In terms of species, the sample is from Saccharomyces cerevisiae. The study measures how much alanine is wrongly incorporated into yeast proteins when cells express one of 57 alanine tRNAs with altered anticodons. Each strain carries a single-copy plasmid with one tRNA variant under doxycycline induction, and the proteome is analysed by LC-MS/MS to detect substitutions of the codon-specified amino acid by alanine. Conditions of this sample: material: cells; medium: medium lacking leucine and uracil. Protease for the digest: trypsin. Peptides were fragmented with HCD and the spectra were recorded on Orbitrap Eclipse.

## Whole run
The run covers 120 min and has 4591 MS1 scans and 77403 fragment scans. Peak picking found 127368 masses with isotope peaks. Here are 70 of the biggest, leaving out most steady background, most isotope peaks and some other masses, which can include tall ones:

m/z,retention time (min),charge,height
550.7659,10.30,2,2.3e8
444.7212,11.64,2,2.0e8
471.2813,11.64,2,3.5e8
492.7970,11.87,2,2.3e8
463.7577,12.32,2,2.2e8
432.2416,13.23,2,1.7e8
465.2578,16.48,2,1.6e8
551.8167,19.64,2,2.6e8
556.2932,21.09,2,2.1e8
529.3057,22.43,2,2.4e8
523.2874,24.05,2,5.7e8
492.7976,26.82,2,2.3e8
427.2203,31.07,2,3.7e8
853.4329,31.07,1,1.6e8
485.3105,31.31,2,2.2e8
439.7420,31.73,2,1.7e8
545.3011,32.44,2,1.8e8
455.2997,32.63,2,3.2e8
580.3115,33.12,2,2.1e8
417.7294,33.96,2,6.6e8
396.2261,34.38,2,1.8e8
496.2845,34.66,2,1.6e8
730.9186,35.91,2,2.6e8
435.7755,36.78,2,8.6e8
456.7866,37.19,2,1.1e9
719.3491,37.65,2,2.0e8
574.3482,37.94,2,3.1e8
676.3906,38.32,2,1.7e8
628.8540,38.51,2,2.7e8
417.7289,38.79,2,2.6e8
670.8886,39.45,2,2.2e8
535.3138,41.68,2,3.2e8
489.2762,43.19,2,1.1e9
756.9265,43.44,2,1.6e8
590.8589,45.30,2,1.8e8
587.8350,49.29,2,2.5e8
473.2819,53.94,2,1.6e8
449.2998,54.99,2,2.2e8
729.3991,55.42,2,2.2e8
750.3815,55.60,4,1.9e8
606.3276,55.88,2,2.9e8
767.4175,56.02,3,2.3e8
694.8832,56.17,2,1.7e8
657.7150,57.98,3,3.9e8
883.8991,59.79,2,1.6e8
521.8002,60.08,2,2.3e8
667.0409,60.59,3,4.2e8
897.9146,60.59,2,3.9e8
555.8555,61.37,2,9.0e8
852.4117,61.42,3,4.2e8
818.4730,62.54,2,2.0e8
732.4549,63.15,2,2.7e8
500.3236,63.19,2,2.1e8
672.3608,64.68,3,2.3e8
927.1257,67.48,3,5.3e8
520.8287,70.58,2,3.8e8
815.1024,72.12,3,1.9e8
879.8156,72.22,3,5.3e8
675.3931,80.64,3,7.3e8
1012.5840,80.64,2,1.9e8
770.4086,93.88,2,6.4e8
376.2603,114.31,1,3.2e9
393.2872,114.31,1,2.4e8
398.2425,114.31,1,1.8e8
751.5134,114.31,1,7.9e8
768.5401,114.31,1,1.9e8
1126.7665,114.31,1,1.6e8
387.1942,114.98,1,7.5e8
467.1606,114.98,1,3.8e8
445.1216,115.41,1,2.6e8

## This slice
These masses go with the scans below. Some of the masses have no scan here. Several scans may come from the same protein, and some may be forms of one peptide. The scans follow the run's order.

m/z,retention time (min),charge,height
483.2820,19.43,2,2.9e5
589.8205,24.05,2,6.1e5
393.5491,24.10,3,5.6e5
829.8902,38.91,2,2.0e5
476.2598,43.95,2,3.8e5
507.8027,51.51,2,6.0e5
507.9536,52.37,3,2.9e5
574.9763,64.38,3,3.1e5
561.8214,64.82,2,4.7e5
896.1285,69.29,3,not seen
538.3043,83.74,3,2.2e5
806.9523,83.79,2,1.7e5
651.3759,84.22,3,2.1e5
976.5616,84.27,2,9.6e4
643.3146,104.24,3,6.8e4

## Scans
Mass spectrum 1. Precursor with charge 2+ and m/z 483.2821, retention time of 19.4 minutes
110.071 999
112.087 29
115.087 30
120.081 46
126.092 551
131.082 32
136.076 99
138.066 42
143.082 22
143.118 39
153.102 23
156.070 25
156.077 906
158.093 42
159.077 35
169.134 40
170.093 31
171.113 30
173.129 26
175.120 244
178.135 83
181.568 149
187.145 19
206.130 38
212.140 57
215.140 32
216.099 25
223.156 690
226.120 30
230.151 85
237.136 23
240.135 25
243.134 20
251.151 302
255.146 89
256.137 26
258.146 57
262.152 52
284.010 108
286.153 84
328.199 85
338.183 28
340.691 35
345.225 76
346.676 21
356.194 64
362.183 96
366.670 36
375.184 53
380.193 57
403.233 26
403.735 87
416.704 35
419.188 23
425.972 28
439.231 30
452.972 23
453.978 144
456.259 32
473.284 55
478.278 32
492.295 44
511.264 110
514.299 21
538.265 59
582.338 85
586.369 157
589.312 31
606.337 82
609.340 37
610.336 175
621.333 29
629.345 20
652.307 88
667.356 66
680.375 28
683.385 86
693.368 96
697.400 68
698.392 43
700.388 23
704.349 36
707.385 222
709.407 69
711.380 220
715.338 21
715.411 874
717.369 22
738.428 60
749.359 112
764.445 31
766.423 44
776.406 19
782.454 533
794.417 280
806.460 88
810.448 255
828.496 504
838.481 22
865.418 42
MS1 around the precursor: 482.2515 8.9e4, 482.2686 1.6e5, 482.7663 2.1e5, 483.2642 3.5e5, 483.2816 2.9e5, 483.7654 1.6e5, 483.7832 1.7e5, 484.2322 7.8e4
Peaks accounted for: 110.07 immonium H | 715.41 y5 | 223.16 a2 | 126.09 immonium K(ac)-NH3 | 828.50 y6 | 251.15 b2 | 175.12 y1 | 586.37 y4 | 362.18 b3-H2O | 328.20 y2-NH3 | 345.23 y2 | 697.40 y5-H2O | 380.19 b3 | 473.28 y3 | 698.39 y5-NH3 | 158.09 y1-NH3 | 143.12 immonium K(ac) | 456.26 y3-NH3 | 621.33 b5 | 112.09 immonium R-NH3
Suggested sequence: HIELQK(+42.01)R [99%]

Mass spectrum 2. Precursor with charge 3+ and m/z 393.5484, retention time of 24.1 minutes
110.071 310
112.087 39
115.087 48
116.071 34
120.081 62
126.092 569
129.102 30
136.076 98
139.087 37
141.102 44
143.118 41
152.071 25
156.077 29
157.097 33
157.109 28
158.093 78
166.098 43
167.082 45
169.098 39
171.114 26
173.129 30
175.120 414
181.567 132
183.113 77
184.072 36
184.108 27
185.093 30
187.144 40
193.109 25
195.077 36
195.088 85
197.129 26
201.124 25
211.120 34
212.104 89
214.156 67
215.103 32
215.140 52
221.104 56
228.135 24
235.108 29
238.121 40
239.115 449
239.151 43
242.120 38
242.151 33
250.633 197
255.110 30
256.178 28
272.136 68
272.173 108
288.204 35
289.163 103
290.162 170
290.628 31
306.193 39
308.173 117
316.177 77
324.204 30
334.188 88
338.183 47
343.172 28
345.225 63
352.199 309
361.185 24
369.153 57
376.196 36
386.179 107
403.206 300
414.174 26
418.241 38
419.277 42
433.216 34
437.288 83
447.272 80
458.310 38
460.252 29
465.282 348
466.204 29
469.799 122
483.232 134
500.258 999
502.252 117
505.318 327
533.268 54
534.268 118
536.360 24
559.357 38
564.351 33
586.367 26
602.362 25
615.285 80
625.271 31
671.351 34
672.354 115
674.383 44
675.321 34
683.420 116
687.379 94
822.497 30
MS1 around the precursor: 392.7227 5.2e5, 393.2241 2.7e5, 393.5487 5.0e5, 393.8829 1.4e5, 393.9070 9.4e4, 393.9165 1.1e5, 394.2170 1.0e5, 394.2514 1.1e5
Peaks accounted for: 500.26 y4 | 239.12 b2 | 175.12 y1 | 465.28 b4 | 110.07 immonium H | 352.20 b3 | 403.21 y3 | 250.63 y4^2+ | 483.23 y4-NH3 | 386.18 y3-NH3 | 289.16 y2 | 212.10 internal PN | 334.19 b3-H2O | 437.29 a4 | 447.27 b4-H2O | 615.29 y5 | 158.09 y1-NH3 | 272.14 y2-NH3 | 221.10 b2-H2O | 215.14 internal TI | 187.14 internal TI-CO | 112.09 immonium R-NH3 | 242.12 y4-NH3^2+ | 211.12 a2 | 564.35 b5 | 215.10 internal VD | 324.20 a3 | 157.11 y1-H2O | 184.11 internal PN-CO | 197.13 internal TI-H2O | 536.36 a5
Suggested sequence: HTILVDPNNR [99%]

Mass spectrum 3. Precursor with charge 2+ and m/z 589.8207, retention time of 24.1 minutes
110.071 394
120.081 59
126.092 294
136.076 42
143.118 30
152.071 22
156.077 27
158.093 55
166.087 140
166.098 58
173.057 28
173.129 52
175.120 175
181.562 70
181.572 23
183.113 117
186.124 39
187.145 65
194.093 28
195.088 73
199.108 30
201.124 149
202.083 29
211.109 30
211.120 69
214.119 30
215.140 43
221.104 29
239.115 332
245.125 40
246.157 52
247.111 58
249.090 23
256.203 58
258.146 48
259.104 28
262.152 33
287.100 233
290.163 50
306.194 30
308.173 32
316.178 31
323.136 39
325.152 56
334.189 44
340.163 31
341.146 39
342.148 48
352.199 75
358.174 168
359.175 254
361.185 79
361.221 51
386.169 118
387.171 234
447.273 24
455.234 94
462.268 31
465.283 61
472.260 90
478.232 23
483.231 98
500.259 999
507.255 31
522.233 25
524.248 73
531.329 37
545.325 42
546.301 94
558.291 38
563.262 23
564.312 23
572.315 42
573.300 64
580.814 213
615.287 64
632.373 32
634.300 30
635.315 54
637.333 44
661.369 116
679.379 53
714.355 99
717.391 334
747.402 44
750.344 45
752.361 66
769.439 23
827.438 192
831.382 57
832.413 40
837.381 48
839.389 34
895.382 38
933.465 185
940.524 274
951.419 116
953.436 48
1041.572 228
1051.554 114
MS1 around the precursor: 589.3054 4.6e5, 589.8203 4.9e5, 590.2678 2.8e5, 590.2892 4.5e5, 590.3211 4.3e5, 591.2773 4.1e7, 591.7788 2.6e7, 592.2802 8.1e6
Same neutral mass as scan 2, in a different charge state and at about the same time. Shared peaks include scan 2's b2, b3, b4, y1, y4 and y5.
Peaks accounted for: 500.26 y4 | 110.07 immonium H | 239.12 b2 | 940.52 y8 | 1041.57 y9 | 580.81 precursor-H2O^2+ | 827.44 y7 | 175.12 y1 | 661.37 b6-H2O | 714.36 y6 | 483.23 y4-NH3 | 352.20 b3 | 211.12 a2 | 615.29 y5 | 465.28 b4 | 158.09 y1-NH3 | 679.38 b6 | 334.19 b3-H2O | 221.10 b2-H2O | 447.27 b4-H2O
Suggested sequence: HTILVDPNNR [99%]

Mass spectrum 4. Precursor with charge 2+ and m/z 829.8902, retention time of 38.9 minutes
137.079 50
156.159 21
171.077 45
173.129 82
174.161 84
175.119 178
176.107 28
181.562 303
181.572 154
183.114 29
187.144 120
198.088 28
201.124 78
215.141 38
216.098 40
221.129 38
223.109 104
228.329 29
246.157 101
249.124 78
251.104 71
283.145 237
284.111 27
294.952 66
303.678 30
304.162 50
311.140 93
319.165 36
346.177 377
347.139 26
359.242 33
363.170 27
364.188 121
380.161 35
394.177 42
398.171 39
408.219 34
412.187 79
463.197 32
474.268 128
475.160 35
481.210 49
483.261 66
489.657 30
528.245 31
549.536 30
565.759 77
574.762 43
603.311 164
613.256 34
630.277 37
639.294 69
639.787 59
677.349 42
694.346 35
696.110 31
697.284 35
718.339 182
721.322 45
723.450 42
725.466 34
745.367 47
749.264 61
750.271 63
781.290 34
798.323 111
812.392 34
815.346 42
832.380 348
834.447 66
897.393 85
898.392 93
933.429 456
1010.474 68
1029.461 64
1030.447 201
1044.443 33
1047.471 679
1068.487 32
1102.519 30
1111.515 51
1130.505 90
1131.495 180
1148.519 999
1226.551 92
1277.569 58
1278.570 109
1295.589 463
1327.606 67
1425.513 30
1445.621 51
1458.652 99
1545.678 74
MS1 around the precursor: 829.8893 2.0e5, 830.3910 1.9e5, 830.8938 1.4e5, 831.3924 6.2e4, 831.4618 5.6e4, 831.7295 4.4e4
Peaks accounted for: 1148.52 y9 | 1047.47 y8 | 1295.59 y10 | 933.43 y7 | 346.18 b3-H2O | 832.38 y6 | 283.15 internal YF-CO | 1030.45 y8-NH3 | 718.34 y5 | 1131.50 y9-NH3 | 175.12 y1 | 603.31 y4 | 474.27 y3 | 364.19 b3 | 1278.57 y10-NH3 | 223.11 internal SY-CO | 1458.65 y11 | 311.14 internal YF | 1130.51 y9-H2O | 173.13 a2 | 412.19 internal YFT | 201.12 b2 | 249.12 internal FT | 565.76 y9-H2O^2+ | 1545.68 y12 | 251.10 internal SY | 639.29 y10-H2O^2+ | 1029.46 y8-H2O | 639.79 y10-NH3^2+ | 1277.57 y10-H2O | 304.16 y2 | 721.32 y11-NH3^2+ | 574.76 y9^2+ | 394.18 internal YFT-H2O | 216.10 internal TN | 398.17 internal SYF | 221.13 internal FT-CO | 380.16 internal SYF-H2O | 183.11 b2-H2O | 198.09 internal TN-H2O | 363.17 internal FTN
Suggested sequence: LSYFTNTNDEK(+42.01)ER [99%]

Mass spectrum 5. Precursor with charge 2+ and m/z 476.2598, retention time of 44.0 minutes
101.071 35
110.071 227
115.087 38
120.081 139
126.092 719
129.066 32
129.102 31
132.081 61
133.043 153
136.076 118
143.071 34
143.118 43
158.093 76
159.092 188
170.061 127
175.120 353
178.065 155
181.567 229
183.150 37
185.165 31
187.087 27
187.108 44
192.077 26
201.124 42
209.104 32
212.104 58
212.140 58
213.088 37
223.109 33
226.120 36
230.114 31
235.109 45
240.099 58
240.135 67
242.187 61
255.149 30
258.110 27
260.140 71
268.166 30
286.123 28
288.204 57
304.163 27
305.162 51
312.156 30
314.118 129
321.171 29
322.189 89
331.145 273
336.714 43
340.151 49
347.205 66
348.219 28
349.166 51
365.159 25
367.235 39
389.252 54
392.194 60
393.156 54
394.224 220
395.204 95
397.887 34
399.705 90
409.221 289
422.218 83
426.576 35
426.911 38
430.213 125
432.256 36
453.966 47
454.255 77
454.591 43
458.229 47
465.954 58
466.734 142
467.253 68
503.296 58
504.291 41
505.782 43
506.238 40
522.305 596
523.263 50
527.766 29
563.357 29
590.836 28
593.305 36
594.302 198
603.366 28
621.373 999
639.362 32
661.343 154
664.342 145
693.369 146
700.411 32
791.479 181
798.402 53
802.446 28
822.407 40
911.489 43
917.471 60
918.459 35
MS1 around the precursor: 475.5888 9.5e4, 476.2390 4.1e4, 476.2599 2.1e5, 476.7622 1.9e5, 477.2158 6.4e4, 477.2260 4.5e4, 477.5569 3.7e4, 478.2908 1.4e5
Peaks accounted for: 621.37 y5 | 126.09 immonium K(ac)-NH3 | 522.31 y4 | 175.12 y1 | 409.22 y3 | 331.15 b2 | 791.48 y6 | 133.04 a1 | 120.08 immonium F | 314.12 b2-NH3 | 430.21 b3 | 322.19 y2 | 158.09 y1-NH3 | 467.25 precursor-H2O^2+ | 392.19 y3-NH3 | 305.16 y2-NH3 | 143.12 immonium K(ac) | 504.29 y4-H2O | 603.37 y5-H2O
Suggested sequence: C(+57.02)K(+42.01)VLSFR [99%]

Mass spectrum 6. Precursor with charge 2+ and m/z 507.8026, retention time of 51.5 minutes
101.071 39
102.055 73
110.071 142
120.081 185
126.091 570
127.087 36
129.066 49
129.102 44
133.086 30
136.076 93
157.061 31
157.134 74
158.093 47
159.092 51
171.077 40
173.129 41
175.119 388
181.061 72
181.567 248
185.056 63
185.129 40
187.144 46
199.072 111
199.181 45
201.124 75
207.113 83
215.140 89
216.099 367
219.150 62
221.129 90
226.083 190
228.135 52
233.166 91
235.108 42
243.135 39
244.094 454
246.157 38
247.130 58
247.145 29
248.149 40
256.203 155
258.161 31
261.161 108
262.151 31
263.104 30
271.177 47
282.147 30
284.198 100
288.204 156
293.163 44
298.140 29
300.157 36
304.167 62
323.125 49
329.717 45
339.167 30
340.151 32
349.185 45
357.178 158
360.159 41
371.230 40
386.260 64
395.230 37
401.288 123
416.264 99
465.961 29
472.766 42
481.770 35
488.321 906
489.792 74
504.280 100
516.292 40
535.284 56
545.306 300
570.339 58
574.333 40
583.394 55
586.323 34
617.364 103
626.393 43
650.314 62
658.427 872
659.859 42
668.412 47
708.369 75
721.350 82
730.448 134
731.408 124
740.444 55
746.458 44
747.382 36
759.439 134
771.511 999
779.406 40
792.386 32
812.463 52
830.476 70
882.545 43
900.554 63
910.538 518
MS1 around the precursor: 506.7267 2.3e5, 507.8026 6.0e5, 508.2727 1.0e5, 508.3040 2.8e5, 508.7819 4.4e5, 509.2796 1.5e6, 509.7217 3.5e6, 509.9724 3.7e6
Peaks accounted for: 771.51 y6 | 488.32 y4 | 658.43 y5 | 126.09 immonium K(ac)-NH3 | 244.09 b2 | 175.12 y1 | 216.10 a2 | 226.08 b2-H2O | 357.18 b3 | 288.20 y2 | 256.20 internal LK(+42.01)-CO | 401.29 y3 | 284.20 internal LK(+42.01) | 215.14 internal EL-CO | 201.12 internal SI | 102.06 immonium E | 386.26 y6^2+ | 900.55 y7 | 271.18 y2-NH3 | 158.09 y1-NH3 | 329.72 y5^2+ | 882.55 y7-H2O | 173.13 internal SI-CO | 371.23 internal LK(+42.01)S | 243.14 internal EL | 340.15 b3-NH3 | 339.17 b3-H2O
Suggested sequence: NELK(+42.01)SILR [99%]

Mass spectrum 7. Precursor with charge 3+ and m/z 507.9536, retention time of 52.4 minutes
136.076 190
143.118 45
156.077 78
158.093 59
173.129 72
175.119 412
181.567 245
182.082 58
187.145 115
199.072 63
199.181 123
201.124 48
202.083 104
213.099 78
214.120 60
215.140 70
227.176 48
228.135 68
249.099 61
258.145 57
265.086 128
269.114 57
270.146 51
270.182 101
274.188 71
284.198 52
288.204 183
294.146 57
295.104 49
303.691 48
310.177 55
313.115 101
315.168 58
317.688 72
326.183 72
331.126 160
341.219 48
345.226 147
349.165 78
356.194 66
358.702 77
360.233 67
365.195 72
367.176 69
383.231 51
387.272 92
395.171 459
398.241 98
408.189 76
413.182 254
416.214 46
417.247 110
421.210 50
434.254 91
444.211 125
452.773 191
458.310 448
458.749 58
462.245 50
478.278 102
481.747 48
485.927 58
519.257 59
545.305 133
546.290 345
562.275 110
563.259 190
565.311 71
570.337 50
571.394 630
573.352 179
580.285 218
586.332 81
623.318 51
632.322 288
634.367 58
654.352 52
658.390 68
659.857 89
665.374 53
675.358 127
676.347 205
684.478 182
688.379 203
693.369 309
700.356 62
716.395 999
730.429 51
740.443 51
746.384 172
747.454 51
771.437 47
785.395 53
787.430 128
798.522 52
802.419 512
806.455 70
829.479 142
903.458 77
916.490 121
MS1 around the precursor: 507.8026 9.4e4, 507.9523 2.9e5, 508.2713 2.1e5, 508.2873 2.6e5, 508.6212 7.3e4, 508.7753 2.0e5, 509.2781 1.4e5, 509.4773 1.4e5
Peaks accounted for: 716.40 y5 | 175.12 y1 | 546.29 y4 | 693.37 b6 | 580.29 b5 | 676.35 b6-NH3 | 563.26 b5-NH3 | 288.20 y2 | 829.48 y6 | 675.36 b6-H2O | 562.28 b5-H2O | 417.25 y3 | 358.70 y5^2+ | 806.46 b7 | 249.10 b2-NH3 | 158.09 y1-NH3 | 315.17 internal SIN | 665.37 a6 | 341.22 internal INL | 143.12 immonium K(ac)
Suggested sequence: QHSINLIK(+42.01)EELR [99%]

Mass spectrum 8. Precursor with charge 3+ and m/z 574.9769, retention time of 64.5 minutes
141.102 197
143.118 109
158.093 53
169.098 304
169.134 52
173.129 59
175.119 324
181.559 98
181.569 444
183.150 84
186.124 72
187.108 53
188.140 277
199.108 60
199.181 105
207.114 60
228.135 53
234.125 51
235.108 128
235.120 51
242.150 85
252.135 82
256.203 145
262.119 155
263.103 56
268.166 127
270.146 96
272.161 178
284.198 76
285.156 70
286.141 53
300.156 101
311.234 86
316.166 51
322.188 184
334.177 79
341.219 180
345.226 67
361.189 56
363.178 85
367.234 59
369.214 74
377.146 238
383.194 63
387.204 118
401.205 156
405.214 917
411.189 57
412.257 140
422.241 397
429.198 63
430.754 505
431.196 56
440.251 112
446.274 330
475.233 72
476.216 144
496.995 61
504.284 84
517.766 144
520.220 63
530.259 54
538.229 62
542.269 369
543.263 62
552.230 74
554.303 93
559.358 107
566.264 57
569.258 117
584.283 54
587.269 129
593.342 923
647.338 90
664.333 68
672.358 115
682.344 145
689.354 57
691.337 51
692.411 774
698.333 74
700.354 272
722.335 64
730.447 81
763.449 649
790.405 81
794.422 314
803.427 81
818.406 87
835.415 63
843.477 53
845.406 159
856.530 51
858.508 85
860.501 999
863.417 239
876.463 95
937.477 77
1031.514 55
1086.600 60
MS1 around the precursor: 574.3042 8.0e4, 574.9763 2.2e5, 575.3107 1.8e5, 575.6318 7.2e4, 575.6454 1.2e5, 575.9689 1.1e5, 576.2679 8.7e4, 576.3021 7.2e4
Peaks accounted for: 860.50 y7 | 593.34 y4 | 692.41 y5 | 763.45 y6 | 430.75 y7^2+ | 422.24 y7-NH3^2+ | 446.27 y3 | 175.12 y1 | 169.10 internal PA | 700.35 b6 | 863.42 b7 | 141.10 internal PA-CO | 272.16 b2 | 845.41 b7-H2O | 401.21 b3 | 682.34 b6-H2O | 587.27 b5 | 268.17 internal PAV | 569.26 b5-H2O | 672.36 a6 | 143.12 immonium K(ac) | 300.16 internal K(+42.01)E | 334.18 internal GLY | 345.23 y2 | 383.19 b3-H2O | 429.20 internal K(+42.01)EE | 411.19 internal K(+42.01)EE-H2O | 1031.51 b9 | 843.48 y7-NH3 | 158.09 y1-NH3
Suggested sequence: TK(+42.01)EEGLYPAVFTK(+42.01)R [85%]

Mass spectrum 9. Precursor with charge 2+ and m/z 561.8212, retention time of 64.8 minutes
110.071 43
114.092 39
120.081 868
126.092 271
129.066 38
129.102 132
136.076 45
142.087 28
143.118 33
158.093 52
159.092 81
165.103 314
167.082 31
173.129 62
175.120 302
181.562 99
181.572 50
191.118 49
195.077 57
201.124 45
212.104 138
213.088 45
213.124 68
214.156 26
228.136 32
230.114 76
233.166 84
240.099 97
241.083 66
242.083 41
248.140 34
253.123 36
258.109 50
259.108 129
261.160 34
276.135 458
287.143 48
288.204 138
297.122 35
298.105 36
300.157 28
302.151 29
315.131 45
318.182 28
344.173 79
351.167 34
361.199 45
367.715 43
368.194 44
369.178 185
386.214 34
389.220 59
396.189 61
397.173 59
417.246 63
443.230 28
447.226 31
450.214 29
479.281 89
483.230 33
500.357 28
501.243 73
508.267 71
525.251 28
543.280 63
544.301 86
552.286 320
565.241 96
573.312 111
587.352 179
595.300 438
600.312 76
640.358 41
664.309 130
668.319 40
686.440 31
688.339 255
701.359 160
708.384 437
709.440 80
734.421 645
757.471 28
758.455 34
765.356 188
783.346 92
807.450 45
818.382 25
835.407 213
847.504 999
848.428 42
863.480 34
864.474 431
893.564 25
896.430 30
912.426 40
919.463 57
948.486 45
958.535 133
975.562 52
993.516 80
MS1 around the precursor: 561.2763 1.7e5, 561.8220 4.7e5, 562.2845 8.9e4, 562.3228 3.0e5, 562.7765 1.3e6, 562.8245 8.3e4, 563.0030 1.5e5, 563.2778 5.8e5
Peaks accounted for: 847.50 y6 | 120.08 immonium F | 734.42 y5 | 276.14 b2 | 175.12 y1 | 126.09 immonium K(ac)-NH3 | 587.35 y4 | 288.20 y2 | 958.54 y7-NH3 | 259.11 b2-NH3 | 479.28 y7-H2O^2+ | 417.25 y3 | 389.22 b3 | 158.09 y1-NH3 | 975.56 y7 | 367.72 y5^2+ | 248.14 a2 | 143.12 immonium K(ac) | 447.23 internal FK(+42.01)E
Suggested sequence: FQIFK(+42.01)EIR [99%]

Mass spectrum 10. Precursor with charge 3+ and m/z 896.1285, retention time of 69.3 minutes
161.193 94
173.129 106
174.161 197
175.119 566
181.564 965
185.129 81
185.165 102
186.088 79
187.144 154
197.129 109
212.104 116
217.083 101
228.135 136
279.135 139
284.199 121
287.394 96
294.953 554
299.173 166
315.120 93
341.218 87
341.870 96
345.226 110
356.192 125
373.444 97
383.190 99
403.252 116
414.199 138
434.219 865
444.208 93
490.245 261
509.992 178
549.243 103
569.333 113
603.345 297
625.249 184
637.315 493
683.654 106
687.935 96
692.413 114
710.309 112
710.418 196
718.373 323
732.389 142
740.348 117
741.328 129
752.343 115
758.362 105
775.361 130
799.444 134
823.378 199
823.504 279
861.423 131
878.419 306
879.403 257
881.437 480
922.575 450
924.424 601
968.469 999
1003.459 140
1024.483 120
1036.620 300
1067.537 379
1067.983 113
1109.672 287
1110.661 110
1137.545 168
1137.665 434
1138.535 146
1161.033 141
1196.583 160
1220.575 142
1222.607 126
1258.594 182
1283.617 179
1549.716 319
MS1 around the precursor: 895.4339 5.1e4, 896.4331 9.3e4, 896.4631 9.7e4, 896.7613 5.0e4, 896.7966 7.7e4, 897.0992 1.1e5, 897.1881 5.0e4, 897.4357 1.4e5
Peaks accounted for: 924.42 y8 | 175.12 y1 | 637.32 y5 | 922.58 b8 | 1137.67 b10 | 1549.72 y14 | 1036.62 b9 | 1109.67 a10 | 823.50 b7 | 490.25 y4 | 823.38 y7 | 710.42 b6 | 1137.55 y10 | 775.36 y14^2+ | 403.25 b7-H2O^2+ | 752.34 y6 | 692.41 b6-H2O | 569.33 b10^2+
Suggested sequence: RPIELTLVNTPNSNNVTADFPSMR [99%]

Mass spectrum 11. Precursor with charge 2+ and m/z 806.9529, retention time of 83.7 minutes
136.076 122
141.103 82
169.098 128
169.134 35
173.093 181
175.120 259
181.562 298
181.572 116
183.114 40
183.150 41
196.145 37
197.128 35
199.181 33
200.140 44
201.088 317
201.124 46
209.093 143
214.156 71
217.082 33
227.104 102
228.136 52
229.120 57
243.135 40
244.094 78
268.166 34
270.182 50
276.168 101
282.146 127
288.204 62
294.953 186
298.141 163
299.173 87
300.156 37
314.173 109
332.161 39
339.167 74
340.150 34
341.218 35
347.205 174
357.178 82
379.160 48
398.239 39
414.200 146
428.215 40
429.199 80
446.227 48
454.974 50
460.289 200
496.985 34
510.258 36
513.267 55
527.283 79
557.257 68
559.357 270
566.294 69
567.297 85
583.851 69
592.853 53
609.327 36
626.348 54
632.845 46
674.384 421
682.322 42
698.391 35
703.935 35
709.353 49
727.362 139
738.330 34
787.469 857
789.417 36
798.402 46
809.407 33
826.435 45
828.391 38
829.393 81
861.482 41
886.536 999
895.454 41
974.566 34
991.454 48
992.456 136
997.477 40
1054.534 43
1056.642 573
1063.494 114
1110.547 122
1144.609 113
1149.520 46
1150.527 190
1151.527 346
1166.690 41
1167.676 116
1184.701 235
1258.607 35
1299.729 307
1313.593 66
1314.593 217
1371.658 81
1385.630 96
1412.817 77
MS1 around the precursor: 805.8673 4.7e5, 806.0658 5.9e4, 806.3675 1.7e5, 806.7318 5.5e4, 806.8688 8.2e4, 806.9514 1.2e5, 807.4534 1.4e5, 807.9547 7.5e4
Peaks accounted for: 886.54 y8 | 787.47 y7 | 1056.64 y9 | 674.38 y6 | 201.09 b2 | 1299.73 y11 | 559.36 y5 | 175.12 y1 | 1184.70 y10 | 460.29 y4 | 173.09 a2 | 347.21 y3 | 414.20 internal DQK(+42.01) | 727.36 b6 | 1167.68 y10-NH3 | 314.17 b3 | 276.17 y2 | 299.17 internal QK(+42.01) | 357.18 internal LDQ | 429.20 b4 | 527.28 internal LDQK(+42.01) | 244.09 internal DQ | 1412.82 y12 | 583.85 y10-H2O^2+ | 557.26 b5 | 229.12 internal LD | 513.27 internal DQK(+42.01)V | 592.85 y10^2+ | 270.18 internal K(+42.01)V | 709.35 b6-H2O | 201.12 internal LD-CO | 826.44 b7 | 1054.53 b9 | 1166.69 y10-H2O | 243.14 internal EL | 398.24 internal QK(+42.01)V | 698.39 y12-NH3^2+ | 809.41 b7-NH3
Suggested sequence: AELDQK(+42.01)VLDVLATR [99%]

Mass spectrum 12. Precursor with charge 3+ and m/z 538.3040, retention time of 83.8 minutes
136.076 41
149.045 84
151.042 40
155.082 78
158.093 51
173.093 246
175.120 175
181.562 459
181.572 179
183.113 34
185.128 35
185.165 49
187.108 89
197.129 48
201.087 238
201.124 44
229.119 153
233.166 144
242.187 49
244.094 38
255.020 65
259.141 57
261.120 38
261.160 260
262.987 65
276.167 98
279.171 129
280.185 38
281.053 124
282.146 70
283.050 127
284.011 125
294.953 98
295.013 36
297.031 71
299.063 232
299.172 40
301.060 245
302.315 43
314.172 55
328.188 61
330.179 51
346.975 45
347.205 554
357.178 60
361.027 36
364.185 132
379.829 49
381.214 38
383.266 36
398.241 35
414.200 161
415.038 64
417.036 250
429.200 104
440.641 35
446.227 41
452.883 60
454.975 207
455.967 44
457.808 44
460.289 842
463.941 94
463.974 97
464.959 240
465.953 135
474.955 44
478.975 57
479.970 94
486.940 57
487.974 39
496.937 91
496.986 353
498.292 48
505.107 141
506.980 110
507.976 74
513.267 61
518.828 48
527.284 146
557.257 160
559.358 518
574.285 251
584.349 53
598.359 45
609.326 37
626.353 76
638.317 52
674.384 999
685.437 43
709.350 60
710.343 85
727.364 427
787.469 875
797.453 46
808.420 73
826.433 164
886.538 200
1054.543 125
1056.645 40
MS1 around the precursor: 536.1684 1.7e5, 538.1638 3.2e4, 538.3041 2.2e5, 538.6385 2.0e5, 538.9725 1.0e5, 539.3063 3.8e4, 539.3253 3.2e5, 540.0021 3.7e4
The same neutral mass as scan 11, at another charge and at about the same time. The peaks in common include that scan's y2, y3, y4, y5, y6, y7, y8 and y9.
Peaks accounted for: 674.38 y6 | 787.47 y7 | 460.29 y4 | 347.21 y3 | 559.36 y5 | 727.36 b6 | 173.09 a2 | 201.09 b2 | 886.54 y8 | 175.12 y1 | 826.43 b7 | 414.20 internal DQK(+42.01) | 557.26 b5 | 229.12 internal LD | 527.28 internal LDQK(+42.01) | 364.19 b6^2+ | 1054.54 b9 | 429.20 b4 | 276.17 y2 | 710.34 b6-NH3 | 808.42 b7-H2O | 513.27 internal DQK(+42.01)V | 328.19 internal VLD | 357.18 internal LDQ | 709.35 b6-H2O | 259.14 y2-NH3 | 314.17 b3 | 330.18 y3-NH3 | 158.09 y1-NH3 | 498.29 internal K(+42.01)VLD | 201.12 internal LD-CO | 1056.65 y9 | 299.17 internal QK(+42.01) | 280.19 y5^2+ | 244.09 internal DQ | 383.27 internal K(+42.01)VL | 185.13 internal LA | 398.24 internal QK(+42.01)V
Suggested sequence: AELDQK(+42.01)VLDVLATR [99%]

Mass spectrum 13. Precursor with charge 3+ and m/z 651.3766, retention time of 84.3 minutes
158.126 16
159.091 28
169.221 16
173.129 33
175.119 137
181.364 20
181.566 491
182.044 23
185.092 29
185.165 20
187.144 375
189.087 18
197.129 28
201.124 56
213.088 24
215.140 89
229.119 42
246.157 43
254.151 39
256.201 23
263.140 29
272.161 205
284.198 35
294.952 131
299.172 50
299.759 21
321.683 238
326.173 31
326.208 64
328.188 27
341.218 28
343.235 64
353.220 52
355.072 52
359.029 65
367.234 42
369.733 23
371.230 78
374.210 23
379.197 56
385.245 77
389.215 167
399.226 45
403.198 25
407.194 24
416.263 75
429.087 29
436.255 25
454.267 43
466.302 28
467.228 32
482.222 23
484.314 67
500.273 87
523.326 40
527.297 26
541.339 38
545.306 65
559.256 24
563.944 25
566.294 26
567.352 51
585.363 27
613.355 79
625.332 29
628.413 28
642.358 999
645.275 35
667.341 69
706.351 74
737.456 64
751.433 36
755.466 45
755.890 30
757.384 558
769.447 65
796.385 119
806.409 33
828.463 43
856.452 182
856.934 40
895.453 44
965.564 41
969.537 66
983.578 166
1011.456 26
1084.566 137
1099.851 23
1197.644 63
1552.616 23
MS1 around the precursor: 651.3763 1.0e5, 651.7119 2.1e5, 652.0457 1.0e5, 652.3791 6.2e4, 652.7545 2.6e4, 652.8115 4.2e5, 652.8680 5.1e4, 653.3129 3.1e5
Peaks accounted for: 642.36 y5 | 757.38 y6 | 187.14 a2 | 321.68 y5^2+ | 272.16 b3 | 856.45 y7 | 983.58 b9 | 175.12 y1 | 1084.57 y9 | 215.14 b2 | 500.27 internal TK(+42.01)LD | 371.23 b4 | 385.25 internal ITK(+42.01) | 416.26 y3 | 484.31 b5 | 969.54 y8 | 545.31 y4 | 737.46 b7-H2O | 343.24 a4 | 1197.64 y10 | 379.20 y6^2+ | 201.12 internal LD-CO | 353.22 b4-H2O | 567.35 b6-H2O | 755.47 b7 | 399.23 internal K(+42.01)LD | 246.16 y2 | 229.12 internal LD | 367.23 internal ITK(+42.01)-H2O | 965.56 b9-H2O | 254.15 b3-H2O | 284.20 internal K(+42.01)L | 625.33 y5-NH3 | 185.09 internal DP-CO | 466.30 b5-H2O | 197.13 b2-H2O | 328.19 internal DLV | 585.36 b6 | 527.30 y4-H2O | 213.09 internal DP | 256.20 internal K(+42.01)L-CO
Suggested sequence: TIGVITK(+42.01)LDLVDPEK(+42.01)AR [90%]

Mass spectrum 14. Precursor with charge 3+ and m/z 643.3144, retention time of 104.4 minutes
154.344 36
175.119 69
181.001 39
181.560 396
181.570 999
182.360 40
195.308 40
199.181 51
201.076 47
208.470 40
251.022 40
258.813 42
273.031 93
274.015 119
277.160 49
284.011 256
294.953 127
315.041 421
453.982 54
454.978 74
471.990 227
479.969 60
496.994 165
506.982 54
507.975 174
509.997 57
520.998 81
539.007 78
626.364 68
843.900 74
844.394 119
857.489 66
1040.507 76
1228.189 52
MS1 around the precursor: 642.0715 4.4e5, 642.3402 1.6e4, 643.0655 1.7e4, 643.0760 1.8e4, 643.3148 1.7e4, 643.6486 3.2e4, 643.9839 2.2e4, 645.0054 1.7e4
Peaks accounted for: none
Suggested sequence: unidentified

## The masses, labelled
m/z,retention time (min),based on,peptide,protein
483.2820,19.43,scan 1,HIELQK(+42.01)R,MGM1
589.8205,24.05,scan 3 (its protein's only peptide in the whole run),HTILVDPNNR,KEX1 (rests on one peptide)
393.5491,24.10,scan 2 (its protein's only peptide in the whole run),HTILVDPNNR,KEX1 (rests on one peptide)
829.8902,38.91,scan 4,LSYFTNTNDEK(+42.01)ER,BOI1
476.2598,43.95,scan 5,C(+57.02)K(+42.01)VLSFR,MGM1
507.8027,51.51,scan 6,NELK(+42.01)SILR,MGM1
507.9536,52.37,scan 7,QHSINLIK(+42.01)EELR,MGM1
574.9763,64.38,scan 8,TK(+42.01)EEGLYPAVFTK(+42.01)R,BOI1
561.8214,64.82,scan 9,FQIFK(+42.01)EIR,BOI1
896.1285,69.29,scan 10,RPIELTLVNTPNSNNVTADFPSMR,MGM1
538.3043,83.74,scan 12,AELDQK(+42.01)VLDVLATR,MGM1
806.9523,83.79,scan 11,AELDQK(+42.01)VLDVLATR,MGM1
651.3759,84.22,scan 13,TIGVITK(+42.01)LDLVDPEK(+42.01)AR,MGM1
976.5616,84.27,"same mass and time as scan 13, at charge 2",TIGVITK(+42.01)LDLVDPEK(+42.01)AR,MGM1
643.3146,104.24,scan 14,unassigned,-

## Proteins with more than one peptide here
- Scans 1, 5, 6, 7, 10, 11, 12 and 13: 7 peptides of Dynamin-like GTPase MGM1, mitochondrial (MGM1, P32266). These scans cover residues 246-269, 380-396, 558-579, 696-707, 763-769 and 847-853 of its 881 residues.
- Scans 4, 8 and 9: 3 peptides of BEM1-interacting protein 1 (BOI1, P38041). These scans cover residues 61-74, 280-287 and 806-818 of its 980 residues.